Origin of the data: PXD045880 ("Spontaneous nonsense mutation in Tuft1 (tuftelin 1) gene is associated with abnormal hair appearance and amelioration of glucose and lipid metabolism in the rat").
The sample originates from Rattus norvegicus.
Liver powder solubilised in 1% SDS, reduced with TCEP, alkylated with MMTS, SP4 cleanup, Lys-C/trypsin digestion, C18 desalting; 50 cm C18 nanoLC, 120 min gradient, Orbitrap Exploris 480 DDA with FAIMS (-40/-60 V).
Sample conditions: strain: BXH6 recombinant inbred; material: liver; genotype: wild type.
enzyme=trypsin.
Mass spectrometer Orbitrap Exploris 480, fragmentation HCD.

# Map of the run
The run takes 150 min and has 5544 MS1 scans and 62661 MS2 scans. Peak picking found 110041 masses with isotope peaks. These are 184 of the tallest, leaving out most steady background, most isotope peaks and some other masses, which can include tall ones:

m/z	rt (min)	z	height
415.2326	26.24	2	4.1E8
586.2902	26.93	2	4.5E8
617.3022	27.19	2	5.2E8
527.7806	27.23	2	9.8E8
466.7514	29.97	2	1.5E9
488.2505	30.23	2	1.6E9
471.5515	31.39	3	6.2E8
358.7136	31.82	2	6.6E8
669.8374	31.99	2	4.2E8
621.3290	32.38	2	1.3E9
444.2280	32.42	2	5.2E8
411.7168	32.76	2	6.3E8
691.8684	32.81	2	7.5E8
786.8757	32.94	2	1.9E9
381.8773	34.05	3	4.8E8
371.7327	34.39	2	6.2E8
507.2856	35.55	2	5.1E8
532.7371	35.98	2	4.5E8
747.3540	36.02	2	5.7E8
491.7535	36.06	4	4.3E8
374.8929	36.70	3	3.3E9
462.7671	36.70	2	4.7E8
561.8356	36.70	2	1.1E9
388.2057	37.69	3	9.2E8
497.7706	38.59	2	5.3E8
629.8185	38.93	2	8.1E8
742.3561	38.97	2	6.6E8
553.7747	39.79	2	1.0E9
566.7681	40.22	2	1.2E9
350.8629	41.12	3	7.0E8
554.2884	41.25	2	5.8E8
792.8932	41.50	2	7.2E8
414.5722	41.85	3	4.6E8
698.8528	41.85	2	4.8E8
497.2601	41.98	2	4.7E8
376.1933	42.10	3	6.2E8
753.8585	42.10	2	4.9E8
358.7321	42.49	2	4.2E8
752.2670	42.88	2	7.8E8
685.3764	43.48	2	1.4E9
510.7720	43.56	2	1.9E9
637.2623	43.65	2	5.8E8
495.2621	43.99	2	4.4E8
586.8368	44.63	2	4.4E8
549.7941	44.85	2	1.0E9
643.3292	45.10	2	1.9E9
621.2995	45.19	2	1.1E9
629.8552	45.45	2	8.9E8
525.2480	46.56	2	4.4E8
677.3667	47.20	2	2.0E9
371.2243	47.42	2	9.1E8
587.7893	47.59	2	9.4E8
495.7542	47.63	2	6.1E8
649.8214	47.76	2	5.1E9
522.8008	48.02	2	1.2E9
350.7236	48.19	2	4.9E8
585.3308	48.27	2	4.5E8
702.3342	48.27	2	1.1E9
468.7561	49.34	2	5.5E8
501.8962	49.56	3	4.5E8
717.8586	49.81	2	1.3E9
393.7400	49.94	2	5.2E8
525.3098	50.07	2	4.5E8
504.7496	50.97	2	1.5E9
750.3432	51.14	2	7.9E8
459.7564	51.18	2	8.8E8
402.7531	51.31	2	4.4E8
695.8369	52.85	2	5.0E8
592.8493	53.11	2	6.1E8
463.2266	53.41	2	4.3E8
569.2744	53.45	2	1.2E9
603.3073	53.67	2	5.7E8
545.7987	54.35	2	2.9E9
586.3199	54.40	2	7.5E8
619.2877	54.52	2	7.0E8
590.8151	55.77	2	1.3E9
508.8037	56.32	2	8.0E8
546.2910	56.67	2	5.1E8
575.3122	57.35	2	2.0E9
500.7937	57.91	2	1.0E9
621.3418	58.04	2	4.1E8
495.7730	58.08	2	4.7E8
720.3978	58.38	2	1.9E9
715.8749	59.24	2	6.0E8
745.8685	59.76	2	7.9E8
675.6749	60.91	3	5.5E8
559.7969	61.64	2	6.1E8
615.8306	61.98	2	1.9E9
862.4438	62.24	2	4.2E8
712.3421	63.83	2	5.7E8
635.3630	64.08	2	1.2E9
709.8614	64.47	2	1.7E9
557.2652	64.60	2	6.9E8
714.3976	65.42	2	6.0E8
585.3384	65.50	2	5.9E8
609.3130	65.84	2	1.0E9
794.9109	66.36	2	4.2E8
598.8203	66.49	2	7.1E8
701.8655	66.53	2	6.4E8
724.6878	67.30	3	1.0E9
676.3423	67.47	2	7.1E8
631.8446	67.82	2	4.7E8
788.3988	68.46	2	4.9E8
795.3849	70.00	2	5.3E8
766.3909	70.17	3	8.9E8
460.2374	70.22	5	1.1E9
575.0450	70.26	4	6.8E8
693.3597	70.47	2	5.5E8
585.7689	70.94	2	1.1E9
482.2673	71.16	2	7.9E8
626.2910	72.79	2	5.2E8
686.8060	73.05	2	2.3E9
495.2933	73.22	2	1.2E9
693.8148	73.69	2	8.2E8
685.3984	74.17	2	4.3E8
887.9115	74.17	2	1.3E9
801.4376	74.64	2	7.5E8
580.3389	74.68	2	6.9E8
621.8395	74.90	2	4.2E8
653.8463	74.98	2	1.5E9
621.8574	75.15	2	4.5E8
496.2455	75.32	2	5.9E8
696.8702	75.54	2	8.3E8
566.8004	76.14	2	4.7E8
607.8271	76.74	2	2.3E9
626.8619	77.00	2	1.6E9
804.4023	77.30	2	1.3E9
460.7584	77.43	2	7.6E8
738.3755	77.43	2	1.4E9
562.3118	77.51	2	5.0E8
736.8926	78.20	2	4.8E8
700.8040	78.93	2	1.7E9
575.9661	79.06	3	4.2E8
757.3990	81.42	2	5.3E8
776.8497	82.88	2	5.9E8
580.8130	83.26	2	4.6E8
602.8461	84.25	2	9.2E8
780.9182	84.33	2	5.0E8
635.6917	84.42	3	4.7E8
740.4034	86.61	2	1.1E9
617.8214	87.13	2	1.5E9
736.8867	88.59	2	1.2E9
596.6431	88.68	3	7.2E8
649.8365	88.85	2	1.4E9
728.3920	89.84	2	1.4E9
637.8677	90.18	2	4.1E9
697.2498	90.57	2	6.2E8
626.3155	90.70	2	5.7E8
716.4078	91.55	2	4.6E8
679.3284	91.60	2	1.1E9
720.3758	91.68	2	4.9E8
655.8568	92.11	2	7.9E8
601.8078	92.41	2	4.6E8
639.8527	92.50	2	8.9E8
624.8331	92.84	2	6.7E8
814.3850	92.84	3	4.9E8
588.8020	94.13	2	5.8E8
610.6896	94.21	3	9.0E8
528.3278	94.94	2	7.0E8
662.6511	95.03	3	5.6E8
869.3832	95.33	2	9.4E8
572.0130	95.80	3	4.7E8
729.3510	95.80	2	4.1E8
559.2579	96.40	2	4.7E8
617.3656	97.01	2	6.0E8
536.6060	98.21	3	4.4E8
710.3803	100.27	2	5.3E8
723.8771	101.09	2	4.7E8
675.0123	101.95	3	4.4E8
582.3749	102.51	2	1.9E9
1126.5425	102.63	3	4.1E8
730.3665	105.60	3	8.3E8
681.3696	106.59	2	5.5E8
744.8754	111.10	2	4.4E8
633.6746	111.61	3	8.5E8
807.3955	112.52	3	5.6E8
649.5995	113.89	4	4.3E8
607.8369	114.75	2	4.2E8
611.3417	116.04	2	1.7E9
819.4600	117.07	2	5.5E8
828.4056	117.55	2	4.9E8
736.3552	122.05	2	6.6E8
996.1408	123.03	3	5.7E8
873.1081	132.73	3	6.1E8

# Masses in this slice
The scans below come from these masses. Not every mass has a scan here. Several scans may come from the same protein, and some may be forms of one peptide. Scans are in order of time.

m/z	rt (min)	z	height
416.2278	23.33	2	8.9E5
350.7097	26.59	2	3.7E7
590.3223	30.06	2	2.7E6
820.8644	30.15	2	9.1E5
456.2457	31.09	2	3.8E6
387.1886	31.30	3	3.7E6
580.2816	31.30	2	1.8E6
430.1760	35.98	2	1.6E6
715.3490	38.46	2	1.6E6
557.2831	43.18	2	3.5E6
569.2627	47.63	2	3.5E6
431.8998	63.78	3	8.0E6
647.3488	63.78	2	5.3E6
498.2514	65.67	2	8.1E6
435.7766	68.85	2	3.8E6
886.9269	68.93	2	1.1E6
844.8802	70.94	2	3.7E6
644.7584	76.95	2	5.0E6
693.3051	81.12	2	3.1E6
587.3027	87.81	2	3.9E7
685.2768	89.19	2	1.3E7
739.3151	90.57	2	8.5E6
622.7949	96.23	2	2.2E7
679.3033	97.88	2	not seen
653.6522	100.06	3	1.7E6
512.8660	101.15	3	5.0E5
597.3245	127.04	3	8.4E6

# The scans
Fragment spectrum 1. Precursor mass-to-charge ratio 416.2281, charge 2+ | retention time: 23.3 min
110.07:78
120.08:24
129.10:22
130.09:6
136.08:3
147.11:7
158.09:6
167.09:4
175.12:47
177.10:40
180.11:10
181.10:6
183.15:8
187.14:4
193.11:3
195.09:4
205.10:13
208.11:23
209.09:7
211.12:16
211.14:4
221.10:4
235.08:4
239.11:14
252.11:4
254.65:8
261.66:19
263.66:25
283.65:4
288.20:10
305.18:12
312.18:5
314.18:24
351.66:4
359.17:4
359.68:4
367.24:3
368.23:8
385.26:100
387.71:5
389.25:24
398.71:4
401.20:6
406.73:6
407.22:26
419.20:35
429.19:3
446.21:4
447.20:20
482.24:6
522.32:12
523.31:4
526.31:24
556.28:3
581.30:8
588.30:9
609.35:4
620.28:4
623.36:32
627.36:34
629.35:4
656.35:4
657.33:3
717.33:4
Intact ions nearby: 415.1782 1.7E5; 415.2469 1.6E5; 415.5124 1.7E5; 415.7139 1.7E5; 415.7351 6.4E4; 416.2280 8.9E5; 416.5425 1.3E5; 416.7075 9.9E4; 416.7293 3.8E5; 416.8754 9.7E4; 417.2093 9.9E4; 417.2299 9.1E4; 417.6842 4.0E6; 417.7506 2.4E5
Proposed peptide: GFTHTLR
Confidence: 99%
Source protein: WD repeat-containing protein 91 (Wdr91, B2RYI0)
Peak labels: 110.07 (imm(H)), 120.08 (imm(F)), 158.09 (y1-NH3), 175.12 (y1), 177.10 (a2), 205.10 (b2), 211.12 (int. TH-CO), 221.10 (int. TH-H2O), 239.11 (int. TH), 254.65 (y4-H2O++), 263.66 (y4++), 288.20 (y2), 305.18 (y5-H2O++), 314.18 (y5++), 387.71 (y6++), 389.25 (y3), 407.22 (precursor-H2O++), 526.31 (y4), 609.35 (y5-H2O), 627.36 (y5), 657.33 (b6)

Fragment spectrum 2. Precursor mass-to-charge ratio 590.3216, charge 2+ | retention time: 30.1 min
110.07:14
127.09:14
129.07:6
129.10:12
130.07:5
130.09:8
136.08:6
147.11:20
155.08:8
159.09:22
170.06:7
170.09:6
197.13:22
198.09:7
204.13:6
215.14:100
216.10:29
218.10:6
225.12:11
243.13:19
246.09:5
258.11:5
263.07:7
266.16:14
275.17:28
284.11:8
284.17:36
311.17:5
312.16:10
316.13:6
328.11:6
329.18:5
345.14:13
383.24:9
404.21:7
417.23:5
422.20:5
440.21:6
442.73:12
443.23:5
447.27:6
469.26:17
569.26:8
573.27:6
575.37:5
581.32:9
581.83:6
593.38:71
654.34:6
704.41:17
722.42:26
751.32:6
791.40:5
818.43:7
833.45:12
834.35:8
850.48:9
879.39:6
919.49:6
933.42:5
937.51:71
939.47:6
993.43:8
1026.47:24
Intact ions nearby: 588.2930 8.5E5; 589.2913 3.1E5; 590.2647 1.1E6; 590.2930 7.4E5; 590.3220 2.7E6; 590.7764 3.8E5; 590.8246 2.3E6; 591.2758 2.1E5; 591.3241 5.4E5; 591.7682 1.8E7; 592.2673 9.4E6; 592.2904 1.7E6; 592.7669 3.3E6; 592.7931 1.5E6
Proposed peptide: EISQEPLVHK
Confidence: 99%
Source protein: ATP binding cassette subfamily A member 6 (Abca6, M0R890)
Peak labels: 110.07 (imm(H)), 129.10 (y1-H2O), 130.09 (y1-NH3), 147.11 (y1), 198.09 (int. SQ-H2O), 215.14 (a2), 216.10 (int. SQ), 225.12 (b2-H2O), 243.13 (b2), 258.11 (int. QE), 266.16 (y2-H2O), 284.17 (y2), 311.17 (int. ISQ-H2O), 312.16 (b3-H2O), 329.18 (int. ISQ), 345.14 (int. SQE), 383.24 (y3), 417.23 (y7-NH3++), 440.21 (b4-H2O), 447.27 (int. PLVH), 469.26 (y8++), 569.26 (b5-H2O), 581.32 (precursor-H2O++), 593.38 (y5), 704.41 (y6-H2O), 722.42 (y6), 833.45 (y7-NH3), 850.48 (y7), 937.51 (y8)
Likely interfering peptide: WNQDTMEQK (2+), giving 275.17 (y2), 404.21 (y3), 751.32 (y6), 879.39 (y7), 993.43 (y8)

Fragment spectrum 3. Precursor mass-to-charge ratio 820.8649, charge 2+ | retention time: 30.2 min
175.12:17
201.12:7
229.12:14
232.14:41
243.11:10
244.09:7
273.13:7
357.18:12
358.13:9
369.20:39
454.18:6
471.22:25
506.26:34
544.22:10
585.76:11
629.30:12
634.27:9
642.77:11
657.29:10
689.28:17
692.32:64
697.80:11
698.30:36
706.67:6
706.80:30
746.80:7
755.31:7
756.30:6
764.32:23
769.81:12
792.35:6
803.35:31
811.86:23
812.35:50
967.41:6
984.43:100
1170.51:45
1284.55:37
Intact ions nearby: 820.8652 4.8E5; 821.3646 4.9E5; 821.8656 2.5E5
Proposed peptide: IDQNWYEGEHHGR
Confidence: 99%
Source protein: Sorbin and SH3 domain-containing protein 2 (Sorbs2, O35413)
Peak labels: 175.12 (y1), 201.12 (a2), 229.12 (b2), 232.14 (y2), 243.11 (int. QN), 244.09 (int. DQ), 357.18 (b3), 358.13 (int. DQN), 369.20 (y3), 454.18 (b4-NH3), 471.22 (b4), 506.26 (y4), 585.76 (y9++), 629.30 (a5), 634.27 (y10-NH3++), 642.77 (y10++), 657.29 (b5), 692.32 (y6), 697.80 (y11-H2O++), 698.30 (y11-NH3++), 706.80 (y11++), 755.31 (y12-H2O++), 764.32 (y12++), 803.35 (y7-H2O), 811.86 (precursor-H2O++), 812.35 (precursor-NH3++), 967.41 (y8-NH3), 984.43 (y8), 1170.51 (y9), 1284.55 (y10)

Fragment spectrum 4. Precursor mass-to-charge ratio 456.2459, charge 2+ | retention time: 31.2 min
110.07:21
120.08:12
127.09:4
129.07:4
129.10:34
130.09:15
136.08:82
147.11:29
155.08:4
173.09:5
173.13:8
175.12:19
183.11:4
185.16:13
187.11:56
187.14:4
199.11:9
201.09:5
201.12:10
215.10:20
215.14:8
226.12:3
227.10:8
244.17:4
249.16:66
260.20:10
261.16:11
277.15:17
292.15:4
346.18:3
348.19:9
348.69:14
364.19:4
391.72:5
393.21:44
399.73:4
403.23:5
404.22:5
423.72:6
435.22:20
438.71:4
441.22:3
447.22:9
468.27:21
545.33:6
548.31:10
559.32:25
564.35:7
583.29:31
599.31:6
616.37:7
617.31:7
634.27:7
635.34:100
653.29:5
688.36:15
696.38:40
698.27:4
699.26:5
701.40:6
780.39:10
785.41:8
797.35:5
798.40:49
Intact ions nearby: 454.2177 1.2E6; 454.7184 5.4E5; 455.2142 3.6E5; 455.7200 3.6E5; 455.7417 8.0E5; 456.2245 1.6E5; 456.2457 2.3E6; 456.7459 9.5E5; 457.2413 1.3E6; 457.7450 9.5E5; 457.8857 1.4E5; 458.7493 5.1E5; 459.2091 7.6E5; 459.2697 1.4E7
Proposed peptide: IYSLSSNK
Confidence: 99%
Source protein: Sorbin and SH3 domain-containing protein 2 (Sorbs2, O35413)
Peak labels: 129.10 (y1-H2O), 130.09 (y1-NH3), 136.08 (imm(Y)), 147.11 (y1), 173.13 (int. SL-CO), 183.11 (int. SL-H2O), 201.12 (int. SL), 249.16 (a2), 261.16 (y2), 277.15 (b2), 346.18 (b3-H2O), 348.19 (y3), 364.19 (b3), 435.22 (y4), 548.31 (y5), 635.34 (y6), 780.39 (y7-H2O), 798.40 (y7)

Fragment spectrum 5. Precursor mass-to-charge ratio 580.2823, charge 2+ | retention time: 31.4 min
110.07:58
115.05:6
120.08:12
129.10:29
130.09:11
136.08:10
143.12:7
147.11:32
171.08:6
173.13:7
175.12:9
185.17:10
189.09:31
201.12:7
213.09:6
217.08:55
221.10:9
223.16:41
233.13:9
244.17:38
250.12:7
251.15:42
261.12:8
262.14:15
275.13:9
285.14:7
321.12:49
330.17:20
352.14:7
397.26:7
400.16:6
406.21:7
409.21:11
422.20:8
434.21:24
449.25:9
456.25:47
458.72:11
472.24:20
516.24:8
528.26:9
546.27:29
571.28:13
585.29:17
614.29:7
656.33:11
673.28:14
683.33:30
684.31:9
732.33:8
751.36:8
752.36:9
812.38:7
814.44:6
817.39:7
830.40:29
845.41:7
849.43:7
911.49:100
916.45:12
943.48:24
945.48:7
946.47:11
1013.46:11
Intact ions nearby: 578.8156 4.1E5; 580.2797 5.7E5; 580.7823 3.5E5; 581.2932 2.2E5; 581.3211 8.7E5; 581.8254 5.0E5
Proposed peptide: SELFHHFDK
Confidence: 99%
Source protein: ATP-binding cassette sub-family G member 5 (Abcg5, Q99PE7)
Peak labels: 110.07 (imm(H)), 120.08 (imm(F)), 129.10 (y1-H2O), 130.09 (y1-NH3), 147.11 (y1), 189.09 (a2), 217.08 (b2), 262.14 (y2), 330.17 (b3), 400.16 (int. HFD), 409.21 (y3), 422.20 (int. FHH), 472.24 (y7++), 528.26 (y4-H2O), 546.27 (y4), 571.28 (precursor-H2O++), 614.29 (b5), 683.33 (y5), 751.36 (b6), 812.38 (y6-H2O), 830.40 (y6), 943.48 (y7), 1013.46 (b8)

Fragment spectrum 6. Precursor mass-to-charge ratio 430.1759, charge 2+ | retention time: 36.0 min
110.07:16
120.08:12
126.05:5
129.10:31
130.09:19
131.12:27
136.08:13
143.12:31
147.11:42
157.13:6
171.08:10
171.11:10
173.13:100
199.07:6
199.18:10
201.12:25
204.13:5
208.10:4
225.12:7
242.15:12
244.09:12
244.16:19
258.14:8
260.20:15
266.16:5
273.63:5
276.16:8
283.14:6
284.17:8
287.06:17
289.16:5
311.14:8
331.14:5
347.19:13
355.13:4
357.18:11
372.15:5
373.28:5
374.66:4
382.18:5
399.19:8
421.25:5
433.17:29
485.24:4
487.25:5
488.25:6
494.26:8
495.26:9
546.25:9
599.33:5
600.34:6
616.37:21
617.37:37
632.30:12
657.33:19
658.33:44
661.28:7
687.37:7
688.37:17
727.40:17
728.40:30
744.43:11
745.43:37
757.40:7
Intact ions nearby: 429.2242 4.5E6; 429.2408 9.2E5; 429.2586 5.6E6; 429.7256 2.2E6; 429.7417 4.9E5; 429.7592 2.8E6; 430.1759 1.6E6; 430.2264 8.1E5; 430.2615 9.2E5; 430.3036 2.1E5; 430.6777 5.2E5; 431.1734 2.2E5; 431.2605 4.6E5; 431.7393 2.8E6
Proposed peptide: (-17.03)-QSDIC(+45.99)HK
Confidence: 99%
Source protein: ATP-binding cassette sub-family G member 5 (Abcg5, Q99PE7)
Peak labels: 110.07 (imm(H)), 129.10 (y1-H2O), 130.09 (y1-NH3), 147.11 (y1), 171.08 (a2), 199.07 (b2), 266.16 (y2-H2O), 273.63 (y4++), 284.17 (y2), 331.14 (y5++), 374.66 (y6++), 433.17 (y3), 546.25 (y4), 661.28 (y5)

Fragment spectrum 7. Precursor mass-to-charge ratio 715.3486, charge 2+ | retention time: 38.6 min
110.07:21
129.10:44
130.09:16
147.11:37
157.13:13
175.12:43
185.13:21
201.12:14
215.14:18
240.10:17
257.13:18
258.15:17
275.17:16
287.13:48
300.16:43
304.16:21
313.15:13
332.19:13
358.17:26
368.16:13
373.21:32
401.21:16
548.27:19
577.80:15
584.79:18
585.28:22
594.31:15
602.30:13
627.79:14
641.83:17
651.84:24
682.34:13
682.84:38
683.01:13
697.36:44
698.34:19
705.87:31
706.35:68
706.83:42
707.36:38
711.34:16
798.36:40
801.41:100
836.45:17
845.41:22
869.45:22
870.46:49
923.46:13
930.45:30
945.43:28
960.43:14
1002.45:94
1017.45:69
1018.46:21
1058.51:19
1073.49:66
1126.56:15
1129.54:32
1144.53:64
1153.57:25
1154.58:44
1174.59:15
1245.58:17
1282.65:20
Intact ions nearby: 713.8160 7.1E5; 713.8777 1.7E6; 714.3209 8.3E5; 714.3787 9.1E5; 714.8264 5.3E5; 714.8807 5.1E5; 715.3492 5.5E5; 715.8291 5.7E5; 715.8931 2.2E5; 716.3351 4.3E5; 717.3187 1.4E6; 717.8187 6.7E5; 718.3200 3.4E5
Proposed peptide: LADLGDSEGQAPEK
Confidence: 99%
Source protein: G-patch domain and KOW motifs-containing protein (Gpkow, G3V8Z3)
Peak labels: 129.10 (y1-H2O), 130.09 (y1-NH3), 147.11 (y1), 157.13 (a2), 185.13 (b2), 257.13 (int. GQA), 258.15 (y2-H2O), 300.16 (b3), 373.21 (y3), 585.28 (b6), 706.35 (precursor-H2O++), 706.83 (precursor-NH3++), 845.41 (y8), 960.43 (y9), 1017.45 (y10), 1245.58 (y12)

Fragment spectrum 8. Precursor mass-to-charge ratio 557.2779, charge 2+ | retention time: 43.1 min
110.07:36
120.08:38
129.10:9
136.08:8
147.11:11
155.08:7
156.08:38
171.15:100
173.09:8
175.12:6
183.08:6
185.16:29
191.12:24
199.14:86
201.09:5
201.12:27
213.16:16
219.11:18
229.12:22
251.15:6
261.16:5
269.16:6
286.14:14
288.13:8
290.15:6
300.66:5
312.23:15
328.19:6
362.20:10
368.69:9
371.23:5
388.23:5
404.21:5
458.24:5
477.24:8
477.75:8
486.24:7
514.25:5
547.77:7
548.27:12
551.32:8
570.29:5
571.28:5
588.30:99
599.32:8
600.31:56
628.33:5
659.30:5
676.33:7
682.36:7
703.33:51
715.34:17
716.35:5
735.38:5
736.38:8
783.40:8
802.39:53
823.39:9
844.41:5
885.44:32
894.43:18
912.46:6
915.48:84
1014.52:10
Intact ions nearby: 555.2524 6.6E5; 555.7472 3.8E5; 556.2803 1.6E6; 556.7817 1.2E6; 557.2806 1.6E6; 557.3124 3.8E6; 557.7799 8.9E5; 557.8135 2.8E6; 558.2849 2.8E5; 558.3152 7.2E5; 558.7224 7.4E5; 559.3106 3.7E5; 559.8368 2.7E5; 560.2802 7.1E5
Proposed peptide: VEGLDPDNVR
Confidence: 90%
Source protein: G-patch domain and KOW motifs-containing protein (Gpkow, G3V8Z3)
Peak labels: 175.12 (y1), 201.12 (a2), 229.12 (b2), 286.14 (b3), 300.66 (y5++), 388.23 (y3), 514.25 (b5), 548.27 (precursor-H2O++), 600.31 (y5), 715.34 (y6), 885.44 (y8)
Likely interfering peptide: VVIVDPETNK (2+), giving 147.11 (y1), 199.14 (b2), 261.16 (y2), 312.23 (b3), 362.20 (y3), 588.30 (y5), 703.33 (y6), 802.39 (y7), 915.48 (y8)

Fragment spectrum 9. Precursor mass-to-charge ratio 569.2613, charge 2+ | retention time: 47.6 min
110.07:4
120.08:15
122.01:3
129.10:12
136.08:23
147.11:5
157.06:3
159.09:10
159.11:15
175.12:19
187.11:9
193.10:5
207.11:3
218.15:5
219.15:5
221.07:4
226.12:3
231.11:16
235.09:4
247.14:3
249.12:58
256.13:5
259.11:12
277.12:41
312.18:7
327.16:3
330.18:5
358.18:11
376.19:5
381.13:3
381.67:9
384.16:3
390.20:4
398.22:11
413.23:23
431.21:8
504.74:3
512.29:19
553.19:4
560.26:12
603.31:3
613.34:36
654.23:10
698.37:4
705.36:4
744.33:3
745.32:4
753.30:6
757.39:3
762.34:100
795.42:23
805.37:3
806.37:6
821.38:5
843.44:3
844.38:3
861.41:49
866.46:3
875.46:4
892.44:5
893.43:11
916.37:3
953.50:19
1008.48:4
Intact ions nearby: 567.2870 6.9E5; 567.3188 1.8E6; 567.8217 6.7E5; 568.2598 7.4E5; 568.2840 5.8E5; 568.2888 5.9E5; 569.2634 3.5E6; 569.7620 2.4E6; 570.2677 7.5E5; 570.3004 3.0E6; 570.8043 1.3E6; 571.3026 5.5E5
Proposed peptide: EFVC(+45.99)TVTHR
Confidence: 99%
Source protein: Igh-6 protein (Igh-6, Q569B3)
Peak labels: 110.07 (imm(H)), 120.08 (imm(F)), 175.12 (y1), 219.15 (int. FV-CO), 247.14 (int. FV), 249.12 (a2), 259.11 (b2-H2O), 277.12 (b2), 312.18 (y2), 358.18 (b3-H2O), 376.19 (b3), 381.67 (y6++), 413.23 (y3), 431.21 (y7++), 504.74 (y8++), 512.29 (y4), 560.26 (precursor-H2O++), 613.34 (y5), 744.33 (y6-H2O), 745.32 (y6-NH3), 762.34 (y6), 844.38 (y7-NH3), 861.41 (y7), 1008.48 (y8)

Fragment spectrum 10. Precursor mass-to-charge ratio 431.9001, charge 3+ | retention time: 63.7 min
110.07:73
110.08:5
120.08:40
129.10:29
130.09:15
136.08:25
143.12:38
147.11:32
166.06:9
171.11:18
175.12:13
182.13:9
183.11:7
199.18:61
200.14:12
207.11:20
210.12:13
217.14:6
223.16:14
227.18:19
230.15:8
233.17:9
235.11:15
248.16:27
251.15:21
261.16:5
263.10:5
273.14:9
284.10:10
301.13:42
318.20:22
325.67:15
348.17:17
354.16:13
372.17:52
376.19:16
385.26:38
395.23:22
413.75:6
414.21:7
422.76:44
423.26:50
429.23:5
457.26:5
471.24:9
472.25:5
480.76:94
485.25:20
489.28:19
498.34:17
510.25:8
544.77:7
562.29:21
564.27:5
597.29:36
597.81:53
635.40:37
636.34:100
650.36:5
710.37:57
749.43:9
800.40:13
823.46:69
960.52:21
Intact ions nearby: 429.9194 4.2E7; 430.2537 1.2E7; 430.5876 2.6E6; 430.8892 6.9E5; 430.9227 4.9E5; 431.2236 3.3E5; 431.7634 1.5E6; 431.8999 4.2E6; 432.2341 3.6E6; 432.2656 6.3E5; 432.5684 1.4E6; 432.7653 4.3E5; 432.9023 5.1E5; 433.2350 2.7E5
Proposed peptide: VAYHLLSDFTK
Confidence: 99%
Source protein: Acetyl-coenzyme A thioesterase (Acot12, Q99NB7)
Peak labels: 110.07 (imm(H)), 120.08 (imm(F)), 129.10 (y1-H2O), 130.09 (y1-NH3), 136.08 (imm(Y)), 143.12 (a2), 147.11 (y1), 171.11 (b2), 199.18 (int. LL-CO), 207.11 (int. AY-CO), 223.16 (int. HL-CO), 227.18 (int. LL), 230.15 (y2-H2O), 235.11 (int. AY), 248.16 (y2), 251.15 (int. HL), 263.10 (int. DF), 273.14 (int. YH-CO), 301.13 (int. YH), 372.17 (int. AYH), 395.23 (y3), 471.24 (b4), 480.76 (y8++), 485.25 (int. AYHL), 510.25 (y4), 562.29 (y9++), 597.29 (y5), 597.81 (y10++), 710.37 (y6), 823.46 (y7), 960.52 (y8)

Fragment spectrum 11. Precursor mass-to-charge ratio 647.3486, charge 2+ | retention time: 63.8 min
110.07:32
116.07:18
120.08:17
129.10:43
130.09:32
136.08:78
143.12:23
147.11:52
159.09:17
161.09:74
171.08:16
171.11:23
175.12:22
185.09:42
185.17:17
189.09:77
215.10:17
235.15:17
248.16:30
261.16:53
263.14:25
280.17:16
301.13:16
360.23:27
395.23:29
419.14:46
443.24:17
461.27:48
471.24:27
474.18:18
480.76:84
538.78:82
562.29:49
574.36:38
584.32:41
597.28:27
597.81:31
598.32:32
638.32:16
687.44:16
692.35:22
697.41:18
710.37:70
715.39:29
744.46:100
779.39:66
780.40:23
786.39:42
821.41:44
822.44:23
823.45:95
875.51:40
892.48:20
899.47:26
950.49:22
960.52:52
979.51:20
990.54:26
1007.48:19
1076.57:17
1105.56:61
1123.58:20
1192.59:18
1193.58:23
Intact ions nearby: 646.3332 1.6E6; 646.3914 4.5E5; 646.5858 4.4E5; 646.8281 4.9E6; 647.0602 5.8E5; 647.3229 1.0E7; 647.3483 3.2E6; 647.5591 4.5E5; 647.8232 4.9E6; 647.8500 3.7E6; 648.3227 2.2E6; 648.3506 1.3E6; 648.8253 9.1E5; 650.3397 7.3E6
The same neutral mass as scan 10, at another charge and at about the same time. Recurring here: that scan's y3, y5, y6, y7, y8, y8++, y9++ and y10++.
Proposed peptide: VAYHLLSDFTK
Confidence: 99%
Source protein: Acetyl-coenzyme A thioesterase (Acot12, Q99NB7)
Peak labels: 110.07 (imm(H)), 120.08 (imm(F)), 129.10 (y1-H2O), 130.09 (y1-NH3), 136.08 (imm(Y)), 143.12 (a2), 147.11 (y1), 171.11 (b2), 248.16 (y2), 301.13 (int. YH), 395.23 (y3), 443.24 (a4), 471.24 (b4), 480.76 (y8++), 562.29 (y9++), 584.32 (b5), 597.28 (y5), 597.81 (y10++), 598.32 (y10++ M+1), 692.35 (y6-H2O), 697.41 (b6), 710.37 (y6), 823.45 (y7), 899.47 (b8), 960.52 (y8), 1105.56 (y9-H2O), 1123.58 (y9)

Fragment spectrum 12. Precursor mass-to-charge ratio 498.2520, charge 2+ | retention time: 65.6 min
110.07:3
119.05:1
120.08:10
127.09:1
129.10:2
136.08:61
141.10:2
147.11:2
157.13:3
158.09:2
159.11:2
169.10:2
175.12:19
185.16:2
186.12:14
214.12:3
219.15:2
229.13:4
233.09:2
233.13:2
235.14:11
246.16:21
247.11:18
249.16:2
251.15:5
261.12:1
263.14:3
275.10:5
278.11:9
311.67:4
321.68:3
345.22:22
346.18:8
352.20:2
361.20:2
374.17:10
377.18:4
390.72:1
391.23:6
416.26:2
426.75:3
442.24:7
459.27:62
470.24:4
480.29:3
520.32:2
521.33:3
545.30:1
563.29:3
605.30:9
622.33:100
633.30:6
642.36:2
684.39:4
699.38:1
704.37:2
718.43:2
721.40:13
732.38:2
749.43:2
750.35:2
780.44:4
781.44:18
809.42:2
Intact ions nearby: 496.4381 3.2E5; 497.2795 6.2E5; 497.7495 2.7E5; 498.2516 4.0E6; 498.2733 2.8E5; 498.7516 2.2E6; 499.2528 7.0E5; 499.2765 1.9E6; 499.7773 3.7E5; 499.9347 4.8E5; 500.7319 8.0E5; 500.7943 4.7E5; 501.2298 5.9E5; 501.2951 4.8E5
Proposed peptide: (-17.03)-QYVYNVAR
Confidence: 99%
Source protein: Isovaleryl-CoA dehydrogenase, mitochondrial (Ivd, P12007)
Peak labels: 136.08 (imm(Y)), 158.09 (y1-NH3), 175.12 (y1), 186.12 (int. NV-CO), 214.12 (int. NV), 229.13 (y2-NH3), 235.14 (int. YV-CO), 246.16 (y2), 247.11 (a2), 263.14 (int. YV), 275.10 (b2), 278.11 (int. YN), 311.67 (y5++), 345.22 (y3), 346.18 (a3), 361.20 (y6++), 374.17 (b3), 377.18 (int. VYN), 442.24 (y4-NH3), 459.27 (y4), 605.30 (y5-NH3), 622.33 (y5), 704.37 (y6-NH3), 721.40 (y6), 750.35 (b6)

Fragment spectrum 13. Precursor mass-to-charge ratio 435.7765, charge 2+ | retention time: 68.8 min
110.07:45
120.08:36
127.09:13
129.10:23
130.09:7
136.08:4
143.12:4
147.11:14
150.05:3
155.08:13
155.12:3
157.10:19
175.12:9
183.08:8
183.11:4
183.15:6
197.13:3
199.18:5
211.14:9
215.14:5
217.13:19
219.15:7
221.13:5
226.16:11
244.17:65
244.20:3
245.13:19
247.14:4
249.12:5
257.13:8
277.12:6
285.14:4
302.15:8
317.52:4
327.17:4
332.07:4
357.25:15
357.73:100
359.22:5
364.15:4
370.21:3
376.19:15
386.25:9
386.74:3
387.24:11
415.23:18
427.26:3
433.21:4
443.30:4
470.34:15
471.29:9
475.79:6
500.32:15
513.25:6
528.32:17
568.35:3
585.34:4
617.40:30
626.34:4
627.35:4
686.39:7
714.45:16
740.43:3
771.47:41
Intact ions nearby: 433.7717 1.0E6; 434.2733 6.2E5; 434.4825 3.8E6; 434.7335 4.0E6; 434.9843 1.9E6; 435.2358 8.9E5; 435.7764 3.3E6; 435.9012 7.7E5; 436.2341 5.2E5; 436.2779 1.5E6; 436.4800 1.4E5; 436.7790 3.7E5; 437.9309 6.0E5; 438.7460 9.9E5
Proposed peptide: VGPFIIPK
Confidence: 99%
Source protein: Cytochrome P450 20A1 (Cyp20a1, Q6P7D4)
Peak labels: 120.08 (imm(F)), 127.09 (int. GP-CO), 129.10 (a2), 130.09 (y1-NH3), 147.11 (y1), 155.08 (int. GP), 157.10 (b2), 183.15 (int. IP-CO), 211.14 (int. IP), 217.13 (int. PF-CO), 226.16 (a3), 244.17 (y2), 245.13 (int. PF), 302.15 (int. GPF), 357.25 (y3), 357.73 (y6++), 386.25 (y7++), 415.23 (int. GPFI), 427.26 (precursor-NH3++), 470.34 (y4), 568.35 (int. PFIIP), 617.40 (y5), 714.45 (y6), 771.47 (y7)

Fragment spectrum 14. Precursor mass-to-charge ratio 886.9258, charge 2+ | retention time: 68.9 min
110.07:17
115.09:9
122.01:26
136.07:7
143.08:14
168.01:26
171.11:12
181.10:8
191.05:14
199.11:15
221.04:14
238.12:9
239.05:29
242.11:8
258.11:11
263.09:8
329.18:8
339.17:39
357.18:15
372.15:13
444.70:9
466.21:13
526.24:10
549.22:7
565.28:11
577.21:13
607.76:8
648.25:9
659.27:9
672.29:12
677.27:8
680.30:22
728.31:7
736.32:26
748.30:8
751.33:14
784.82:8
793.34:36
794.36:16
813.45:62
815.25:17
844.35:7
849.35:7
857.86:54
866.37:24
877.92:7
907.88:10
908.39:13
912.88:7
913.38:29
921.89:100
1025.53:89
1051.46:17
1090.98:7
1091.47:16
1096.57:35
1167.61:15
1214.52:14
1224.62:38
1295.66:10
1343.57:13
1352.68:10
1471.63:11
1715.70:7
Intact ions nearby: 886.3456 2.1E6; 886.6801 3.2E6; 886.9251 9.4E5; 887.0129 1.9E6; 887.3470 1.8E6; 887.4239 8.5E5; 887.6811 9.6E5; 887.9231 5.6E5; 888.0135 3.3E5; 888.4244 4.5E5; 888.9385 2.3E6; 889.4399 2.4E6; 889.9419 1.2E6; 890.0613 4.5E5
Proposed peptide: LC(+45.99)ASGAGAAPDPAVEEIR
Confidence: 90%
Source protein: Cytosolic Fe-S cluster assembly factor NUBP1 (Nubp1, Q5I0L4)
Peak labels: 263.09 (b2), 549.22 (b6), 659.27 (b8-H2O), 677.27 (b8), 813.45 (y7), 877.92 (precursor-H2O++), 1025.53 (y9), 1096.57 (y10), 1167.61 (y11), 1224.62 (y12), 1295.66 (y13), 1352.68 (y14)

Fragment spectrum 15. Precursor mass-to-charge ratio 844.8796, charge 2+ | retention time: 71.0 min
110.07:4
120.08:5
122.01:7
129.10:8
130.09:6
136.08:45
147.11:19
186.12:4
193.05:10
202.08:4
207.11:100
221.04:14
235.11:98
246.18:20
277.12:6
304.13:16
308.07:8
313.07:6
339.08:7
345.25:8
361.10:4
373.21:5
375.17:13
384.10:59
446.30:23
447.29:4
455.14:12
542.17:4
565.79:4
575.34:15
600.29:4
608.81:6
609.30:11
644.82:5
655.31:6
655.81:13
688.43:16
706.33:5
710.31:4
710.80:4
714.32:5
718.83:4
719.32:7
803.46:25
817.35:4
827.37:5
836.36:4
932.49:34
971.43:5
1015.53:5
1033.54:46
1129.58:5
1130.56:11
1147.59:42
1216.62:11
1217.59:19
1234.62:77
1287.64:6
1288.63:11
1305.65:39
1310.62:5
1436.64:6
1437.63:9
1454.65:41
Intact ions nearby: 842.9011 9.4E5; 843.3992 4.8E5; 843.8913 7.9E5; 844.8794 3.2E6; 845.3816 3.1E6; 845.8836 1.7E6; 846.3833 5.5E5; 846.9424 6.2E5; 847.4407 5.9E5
Proposed peptide: AYC(+45.99)ASNTEDLETVVK
Confidence: 99%
Source protein: Protein ABHD1 (Abhd1, Q5RK23)
Peak labels: 129.10 (y1-H2O), 130.09 (y1-NH3), 136.08 (imm(Y)), 147.11 (y1), 193.05 (int. C(+45.99)A-CO), 202.08 (int. SN), 207.11 (a2), 221.04 (int. C(+45.99)A), 235.11 (b2), 246.18 (y2), 308.07 (int. C(+45.99)AS), 313.07 (int. YC(+45.99)), 345.25 (y3), 384.10 (b3), 446.30 (y4), 455.14 (b4), 542.17 (b5), 575.34 (y5), 608.81 (y11-H2O++), 609.30 (y11-NH3++), 688.43 (y6), 718.83 (y13-H2O++), 719.32 (y13-NH3++), 803.46 (y7), 836.36 (precursor-NH3++), 932.49 (y8), 1015.53 (y9-H2O), 1033.54 (y9), 1129.58 (y10-H2O), 1130.56 (y10-NH3), 1147.59 (y10), 1216.62 (y11-H2O), 1217.59 (y11-NH3), 1234.62 (y11), 1287.64 (y12-H2O), 1288.63 (y12-NH3), 1305.65 (y12), 1436.64 (y13-H2O), 1437.63 (y13-NH3), 1454.65 (y13)

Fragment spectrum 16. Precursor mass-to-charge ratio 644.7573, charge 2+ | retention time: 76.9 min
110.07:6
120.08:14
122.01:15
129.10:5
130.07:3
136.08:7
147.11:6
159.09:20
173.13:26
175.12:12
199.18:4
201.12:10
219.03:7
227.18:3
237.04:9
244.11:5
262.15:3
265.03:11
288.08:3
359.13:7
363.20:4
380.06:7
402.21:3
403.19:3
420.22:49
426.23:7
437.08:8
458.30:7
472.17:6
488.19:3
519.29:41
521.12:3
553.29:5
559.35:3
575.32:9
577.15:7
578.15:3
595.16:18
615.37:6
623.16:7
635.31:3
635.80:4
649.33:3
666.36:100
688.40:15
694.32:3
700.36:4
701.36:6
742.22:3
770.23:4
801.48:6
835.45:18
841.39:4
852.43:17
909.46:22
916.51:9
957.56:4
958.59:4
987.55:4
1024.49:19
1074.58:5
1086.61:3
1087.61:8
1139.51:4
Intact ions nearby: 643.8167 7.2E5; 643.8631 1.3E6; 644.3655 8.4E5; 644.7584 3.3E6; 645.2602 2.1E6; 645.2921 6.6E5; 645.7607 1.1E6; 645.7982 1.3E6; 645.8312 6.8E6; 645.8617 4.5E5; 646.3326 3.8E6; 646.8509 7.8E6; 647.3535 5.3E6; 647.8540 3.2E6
Proposed peptide: C(+45.99)DDGWFVGTSR
Confidence: 99%
Source protein: Sorbin and SH3 domain-containing protein 2 (Sorbs2, O35413) (or a close relative)
Peak labels: 120.08 (imm(F)), 122.01 (a1), 159.09 (imm(W)), 175.12 (y1), 237.04 (a2), 244.11 (int. GW), 262.15 (y2), 265.03 (b2), 288.08 (int. DDG), 359.13 (int. DGW), 363.20 (y3), 380.06 (b3), 402.21 (y4-H2O), 420.22 (y4), 437.08 (b4), 519.29 (y5), 595.16 (a5), 623.16 (b5), 649.33 (y6-NH3), 666.36 (y6), 770.23 (b6), 852.43 (y7), 909.46 (y8), 1024.49 (y9), 1139.51 (y10)

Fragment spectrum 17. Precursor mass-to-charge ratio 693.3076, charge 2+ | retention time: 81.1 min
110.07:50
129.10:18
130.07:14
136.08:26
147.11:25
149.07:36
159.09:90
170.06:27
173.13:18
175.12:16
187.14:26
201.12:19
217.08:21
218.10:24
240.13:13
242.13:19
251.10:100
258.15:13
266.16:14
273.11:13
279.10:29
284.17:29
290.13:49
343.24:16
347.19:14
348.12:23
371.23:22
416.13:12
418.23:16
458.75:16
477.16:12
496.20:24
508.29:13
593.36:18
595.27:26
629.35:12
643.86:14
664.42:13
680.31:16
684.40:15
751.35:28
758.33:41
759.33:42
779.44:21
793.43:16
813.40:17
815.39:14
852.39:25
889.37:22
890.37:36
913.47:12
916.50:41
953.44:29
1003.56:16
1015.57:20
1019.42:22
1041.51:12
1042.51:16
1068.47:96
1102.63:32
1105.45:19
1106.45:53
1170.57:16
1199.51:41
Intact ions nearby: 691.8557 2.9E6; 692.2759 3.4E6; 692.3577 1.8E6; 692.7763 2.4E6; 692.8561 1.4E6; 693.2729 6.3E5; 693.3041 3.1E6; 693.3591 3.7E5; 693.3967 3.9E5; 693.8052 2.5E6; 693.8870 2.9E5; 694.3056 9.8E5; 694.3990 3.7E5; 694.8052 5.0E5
Proposed peptide: WMDTTAC(+45.99)LAAEK
Confidence: 90%
Source protein: Acetyl-coenzyme A thioesterase (Acot12, Q99NB7)
Peak labels: 129.10 (y1-H2O), 147.11 (y1), 159.09 (imm(W)), 258.15 (y2-H2O), 290.13 (a2), 347.19 (y3), 348.12 (int. MDT), 418.23 (y4), 680.31 (y6), 751.35 (y7), 852.39 (y8), 953.44 (y9), 1068.47 (y10), 1199.51 (y11)
Likely interfering peptide: DYSEMYVTC(+45.99)AR (2+), giving 175.12 (y1), 279.10 (b2), 496.20 (y4), 595.27 (y5), 758.33 (y6), 889.37 (y7), 1105.45 (y9)

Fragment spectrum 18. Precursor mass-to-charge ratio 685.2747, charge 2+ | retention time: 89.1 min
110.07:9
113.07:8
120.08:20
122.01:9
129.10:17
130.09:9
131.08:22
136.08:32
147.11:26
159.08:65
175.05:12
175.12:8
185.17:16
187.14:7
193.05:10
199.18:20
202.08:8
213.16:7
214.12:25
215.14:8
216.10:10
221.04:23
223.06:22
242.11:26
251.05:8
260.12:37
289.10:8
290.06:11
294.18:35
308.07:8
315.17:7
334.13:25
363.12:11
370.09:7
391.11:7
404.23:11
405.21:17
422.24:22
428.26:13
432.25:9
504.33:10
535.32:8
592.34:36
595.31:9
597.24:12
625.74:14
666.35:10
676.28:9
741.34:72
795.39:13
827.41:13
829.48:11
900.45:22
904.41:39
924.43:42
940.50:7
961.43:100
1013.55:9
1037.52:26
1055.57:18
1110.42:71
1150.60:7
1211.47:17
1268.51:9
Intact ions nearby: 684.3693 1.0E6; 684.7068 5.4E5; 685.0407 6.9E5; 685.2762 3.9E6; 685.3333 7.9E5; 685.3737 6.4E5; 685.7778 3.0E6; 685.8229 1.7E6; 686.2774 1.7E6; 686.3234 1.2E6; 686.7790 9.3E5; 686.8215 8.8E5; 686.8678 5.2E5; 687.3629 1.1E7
Proposed peptide: TGTC(+45.99)GYC(+45.99)GLQFK
Confidence: 99%
Source protein: NADH dehydrogenase [ubiquinone] iron-sulfur protein 6, mitochondrial (Ndufs6, D3ZCZ9)
Peak labels: 120.08 (imm(F)), 129.10 (y1-H2O), 130.09 (y1-NH3), 131.08 (a2), 136.08 (imm(Y)), 147.11 (y1), 159.08 (b2), 223.06 (int. TC(+45.99)-CO), 242.11 (b3-H2O), 251.05 (int. TC(+45.99)), 260.12 (b3), 290.06 (int. GTC(+45.99)-H2O), 294.18 (y2), 308.07 (int. GTC(+45.99)), 370.09 (int. C(+45.99)GY), 391.11 (b4-H2O), 404.23 (y3-H2O), 405.21 (y3-NH3), 422.24 (y3), 535.32 (y4), 592.34 (y5), 597.24 (y10-H2O++), 625.74 (y11-H2O++), 741.34 (y6), 904.41 (y7), 961.43 (y8), 1110.42 (y9), 1211.47 (y10)

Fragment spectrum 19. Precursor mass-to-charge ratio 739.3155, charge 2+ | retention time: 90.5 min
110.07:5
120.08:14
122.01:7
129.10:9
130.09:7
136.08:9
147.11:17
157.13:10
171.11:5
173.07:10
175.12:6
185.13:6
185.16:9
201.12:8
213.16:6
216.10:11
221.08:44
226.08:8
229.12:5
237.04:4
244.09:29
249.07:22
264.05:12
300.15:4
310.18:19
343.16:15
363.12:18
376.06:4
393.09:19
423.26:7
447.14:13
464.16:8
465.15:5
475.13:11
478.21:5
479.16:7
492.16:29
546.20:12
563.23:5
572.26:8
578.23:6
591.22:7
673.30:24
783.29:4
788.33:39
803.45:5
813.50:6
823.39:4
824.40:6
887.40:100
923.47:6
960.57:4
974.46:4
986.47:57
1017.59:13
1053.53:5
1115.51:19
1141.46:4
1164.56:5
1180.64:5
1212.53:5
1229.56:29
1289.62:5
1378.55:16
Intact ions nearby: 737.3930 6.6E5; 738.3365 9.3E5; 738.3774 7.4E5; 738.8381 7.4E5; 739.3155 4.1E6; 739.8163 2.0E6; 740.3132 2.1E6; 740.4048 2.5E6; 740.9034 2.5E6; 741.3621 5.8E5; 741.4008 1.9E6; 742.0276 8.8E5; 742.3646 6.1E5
Proposed peptide: VC(+45.99)NEVVDTC(+45.99)LYK
Confidence: 99%
Source protein: Protein phosphatase 1A (Ppm1a, P20650)
Peak labels: 129.10 (y1-H2O), 130.09 (y1-NH3), 136.08 (imm(Y)), 147.11 (y1), 201.12 (int. EV-CO), 216.10 (int. NE-CO), 221.08 (a2), 226.08 (int. NE-H2O), 229.12 (int. EV), 244.09 (int. NE), 249.07 (b2), 264.05 (int. C(+45.99)N), 310.18 (y2), 343.16 (int. NEV), 363.12 (b3), 393.09 (int. C(+45.99)NE), 423.26 (y3), 464.16 (a4), 465.15 (int. VDTC(+45.99)), 475.13 (b4-NH3), 479.16 (int. DTC(+45.99)L), 492.16 (b4), 563.23 (a5), 572.26 (y4), 591.22 (b5), 673.30 (y5), 788.33 (y6), 887.40 (y7), 986.47 (y8), 1115.51 (y9), 1212.53 (y10-NH3), 1229.56 (y10), 1378.55 (y11)

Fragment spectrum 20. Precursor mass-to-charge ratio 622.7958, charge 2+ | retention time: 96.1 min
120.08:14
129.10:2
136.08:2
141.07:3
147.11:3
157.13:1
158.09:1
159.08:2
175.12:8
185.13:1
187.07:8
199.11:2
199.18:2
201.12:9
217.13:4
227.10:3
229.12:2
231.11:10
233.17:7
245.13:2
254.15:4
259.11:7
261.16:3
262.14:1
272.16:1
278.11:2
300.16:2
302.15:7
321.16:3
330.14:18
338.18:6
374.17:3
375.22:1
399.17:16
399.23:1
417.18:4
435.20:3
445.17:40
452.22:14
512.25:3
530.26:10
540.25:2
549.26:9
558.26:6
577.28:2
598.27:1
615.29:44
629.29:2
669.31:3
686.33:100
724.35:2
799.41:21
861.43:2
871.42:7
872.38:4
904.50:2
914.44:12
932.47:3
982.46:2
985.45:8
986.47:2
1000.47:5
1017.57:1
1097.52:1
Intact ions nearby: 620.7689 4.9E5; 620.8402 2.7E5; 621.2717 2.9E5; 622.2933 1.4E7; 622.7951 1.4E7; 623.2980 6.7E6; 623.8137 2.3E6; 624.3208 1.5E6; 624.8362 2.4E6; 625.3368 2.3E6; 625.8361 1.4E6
Proposed peptide: FPEFFSDLDK
Confidence: 90%
Source protein: ATP binding cassette subfamily A member 6 (Abca6, M0R890)
Peak labels: 120.08 (imm(F)), 129.10 (y1-H2O), 147.11 (y1), 217.13 (a2), 245.13 (b2), 262.14 (y2), 374.17 (b3), 375.22 (y3), 540.25 (y9-H2O++), 549.26 (y9++), 577.28 (y5), 724.35 (y6), 871.42 (y7), 982.46 (y8-H2O), 1000.47 (y8), 1097.52 (y9)

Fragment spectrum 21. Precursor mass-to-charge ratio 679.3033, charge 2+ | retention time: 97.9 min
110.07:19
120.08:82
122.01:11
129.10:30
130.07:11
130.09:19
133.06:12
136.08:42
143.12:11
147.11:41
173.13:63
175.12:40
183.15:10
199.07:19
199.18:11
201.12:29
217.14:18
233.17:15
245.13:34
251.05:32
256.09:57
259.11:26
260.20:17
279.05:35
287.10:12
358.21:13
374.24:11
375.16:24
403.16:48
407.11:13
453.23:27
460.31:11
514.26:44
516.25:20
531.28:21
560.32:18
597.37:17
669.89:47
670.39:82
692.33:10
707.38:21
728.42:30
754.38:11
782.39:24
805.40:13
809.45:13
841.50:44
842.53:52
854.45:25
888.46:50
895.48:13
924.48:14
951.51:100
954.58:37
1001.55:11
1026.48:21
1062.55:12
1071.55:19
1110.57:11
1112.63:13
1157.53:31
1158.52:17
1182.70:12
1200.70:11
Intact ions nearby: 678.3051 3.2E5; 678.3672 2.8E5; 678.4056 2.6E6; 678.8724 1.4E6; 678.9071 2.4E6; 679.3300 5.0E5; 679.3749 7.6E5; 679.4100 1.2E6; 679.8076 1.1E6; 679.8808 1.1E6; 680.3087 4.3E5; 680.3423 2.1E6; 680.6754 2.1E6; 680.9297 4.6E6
Proposed peptide: C(+45.99)EQPFFWNIK
Confidence: 90%
Source protein: WD repeat and FYVE domain-containing protein 1 (Wdfy1, A0A0G2K3L8)
Peak labels: 120.08 (imm(F)), 122.01 (a1), 129.10 (y1-H2O), 130.09 (y1-NH3), 147.11 (y1), 251.05 (a2), 260.20 (y2), 279.05 (b2), 374.24 (y3), 407.11 (b3), 560.32 (y4), 707.38 (y5), 805.40 (int. PFFWNI), 854.45 (y6), 951.51 (y7), 1062.55 (y8-NH3)

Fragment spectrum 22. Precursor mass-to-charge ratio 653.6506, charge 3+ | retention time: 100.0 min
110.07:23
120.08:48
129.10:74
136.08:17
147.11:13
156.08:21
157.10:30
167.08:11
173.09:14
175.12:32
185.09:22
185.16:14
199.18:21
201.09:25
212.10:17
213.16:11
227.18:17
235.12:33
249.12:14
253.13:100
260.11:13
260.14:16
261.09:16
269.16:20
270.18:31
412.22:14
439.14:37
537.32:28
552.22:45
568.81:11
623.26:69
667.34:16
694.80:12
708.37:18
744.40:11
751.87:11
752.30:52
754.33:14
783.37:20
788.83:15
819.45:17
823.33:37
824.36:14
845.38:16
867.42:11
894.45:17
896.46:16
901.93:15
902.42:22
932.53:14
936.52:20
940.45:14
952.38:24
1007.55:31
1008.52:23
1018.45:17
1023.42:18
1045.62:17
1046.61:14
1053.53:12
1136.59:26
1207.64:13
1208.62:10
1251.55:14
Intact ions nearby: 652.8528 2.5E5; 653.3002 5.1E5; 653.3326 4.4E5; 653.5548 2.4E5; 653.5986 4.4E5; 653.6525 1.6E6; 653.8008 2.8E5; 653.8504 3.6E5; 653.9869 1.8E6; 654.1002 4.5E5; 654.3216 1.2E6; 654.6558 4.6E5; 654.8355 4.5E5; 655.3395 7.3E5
Proposed peptide: GVLLSTHDLAEAEALC(+45.99)DR
Confidence: 99%
Source protein: ATP binding cassette subfamily A member 6 (Abca6, M0R890)
Peak labels: 110.07 (imm(H)), 129.10 (a2), 157.10 (b2), 173.09 (int. AE-CO), 175.12 (y1), 185.16 (int. VL-CO), 199.18 (int. LL-CO), 201.09 (int. AE), 213.16 (int. VL), 227.18 (int. LL), 270.18 (b3), 412.22 (b8++), 439.14 (y3), 552.22 (y4), 568.81 (b11++), 623.26 (y5), 694.80 (y12++), 752.30 (y6), 788.83 (y14++), 823.33 (y7), 845.38 (y15++), 901.93 (y16++), 902.42 (y16++ M+1), 936.52 (b9), 952.38 (y8), 1007.55 (b10), 1023.42 (y9), 1136.59 (b11), 1207.64 (b12), 1251.55 (y11)

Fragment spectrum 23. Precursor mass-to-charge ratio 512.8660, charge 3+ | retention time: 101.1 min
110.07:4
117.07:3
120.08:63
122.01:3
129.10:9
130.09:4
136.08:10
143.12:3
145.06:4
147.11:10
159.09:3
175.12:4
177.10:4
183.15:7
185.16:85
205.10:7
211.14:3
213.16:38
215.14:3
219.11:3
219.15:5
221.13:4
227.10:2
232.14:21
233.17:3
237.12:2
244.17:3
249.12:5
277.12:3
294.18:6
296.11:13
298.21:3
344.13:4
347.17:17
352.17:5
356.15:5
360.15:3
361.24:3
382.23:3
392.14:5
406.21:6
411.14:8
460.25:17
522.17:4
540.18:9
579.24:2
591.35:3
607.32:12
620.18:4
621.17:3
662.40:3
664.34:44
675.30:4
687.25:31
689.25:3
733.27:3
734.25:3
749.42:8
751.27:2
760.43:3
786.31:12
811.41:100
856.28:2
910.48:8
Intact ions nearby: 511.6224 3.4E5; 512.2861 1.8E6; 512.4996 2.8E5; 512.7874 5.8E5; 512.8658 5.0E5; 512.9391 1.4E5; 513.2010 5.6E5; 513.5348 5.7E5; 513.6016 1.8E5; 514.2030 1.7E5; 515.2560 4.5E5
Proposed peptide: GSNTC(+45.99)ELVFEDC(+45.99)K
Confidence: 99%
Source protein: Isovaleryl-CoA dehydrogenase, mitochondrial (Ivd, P12007)
Peak labels: 117.07 (a2), 120.08 (imm(F)), 129.10 (y1-H2O), 130.09 (y1-NH3), 145.06 (b2), 147.11 (y1), 296.11 (y2), 344.13 (y5++), 360.15 (b4), 411.14 (y3), 540.18 (y4), 620.18 (b6-H2O), 687.25 (y5), 733.27 (b7-H2O), 734.25 (b7-NH3), 751.27 (b7), 786.31 (y6)

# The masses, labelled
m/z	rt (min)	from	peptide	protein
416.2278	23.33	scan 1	GFTHTLR	Wdr91
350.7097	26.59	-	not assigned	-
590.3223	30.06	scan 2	EISQEPLVHK	Abca6
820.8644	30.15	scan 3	IDQNWYEGEHHGR	Sorbs2
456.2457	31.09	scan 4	IYSLSSNK	Sorbs2
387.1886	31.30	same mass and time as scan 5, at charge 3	SELFHHFDK	Abcg5
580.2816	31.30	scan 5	SELFHHFDK	Abcg5
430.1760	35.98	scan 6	(-17.03)-QSDIC(+45.99)HK	Abcg5
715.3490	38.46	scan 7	LADLGDSEGQAPEK	Gpkow
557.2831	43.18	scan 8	VEGLDPDNVR	Gpkow
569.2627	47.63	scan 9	EFVC(+45.99)TVTHR	Igh-6
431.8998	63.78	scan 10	VAYHLLSDFTK	Acot12
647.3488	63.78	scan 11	VAYHLLSDFTK	Acot12
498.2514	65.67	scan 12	(-17.03)-QYVYNVAR	Ivd
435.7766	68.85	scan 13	VGPFIIPK	Cyp20a1
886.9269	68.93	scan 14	LC(+45.99)ASGAGAAPDPAVEEIR	Nubp1
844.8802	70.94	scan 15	AYC(+45.99)ASNTEDLETVVK	Abhd1
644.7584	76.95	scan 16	C(+45.99)DDGWFVGTSR	Sorbs2 (or a close relative)
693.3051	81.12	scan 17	WMDTTAC(+45.99)LAAEK	Acot12
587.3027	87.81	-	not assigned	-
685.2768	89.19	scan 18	TGTC(+45.99)GYC(+45.99)GLQFK	Ndufs6
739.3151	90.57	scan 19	VC(+45.99)NEVVDTC(+45.99)LYK	Ppm1a
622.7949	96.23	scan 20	FPEFFSDLDK	Abca6
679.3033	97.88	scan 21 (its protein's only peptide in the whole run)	C(+45.99)EQPFFWNIK	Wdfy1 (rests on one peptide)
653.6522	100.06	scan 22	GVLLSTHDLAEAEALC(+45.99)DR	Abca6
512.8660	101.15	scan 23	GSNTC(+45.99)ELVFEDC(+45.99)K	Ivd
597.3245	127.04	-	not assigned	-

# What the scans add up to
- Scans 2, 20 and 22: 3 peptides of ATP binding cassette subfamily A member 6 (Abca6, M0R890). These scans cover residues 757-766, 1475-1492 and 1526-1535 of its 1627 residues.
- Scans 3, 4 and 16: 3 peptides of Sorbin and SH3 domain-containing protein 2 (Sorbs2, O35413). These scans cover residues 992-1004, 1117-1124 and 1170-1180 of its 1196 residues. 1 of the peptides could also come from a close relative.
- Scans 5 and 6: 2 peptides of ATP-binding cassette sub-family G member 5 (Abcg5, Q99PE7). These scans cover residues 255-263 and 332-338 of its 652 residues.
- Scans 7 and 8: 2 peptides of G-patch domain and KOW motifs-containing protein (Gpkow, G3V8Z3). These scans cover residues 30-43 and 260-269 of its 487 residues.
- Scans 10, 11 and 17: 2 peptides of Acetyl-coenzyme A thioesterase (Acot12, Q99NB7). These scans cover residues 35-46 and 403-413 of its 556 residues.
- Scans 12 and 23: 2 peptides of Isovaleryl-CoA dehydrogenase, mitochondrial (Ivd, P12007). These scans cover residues 248-260 and 339-346 of its 424 residues.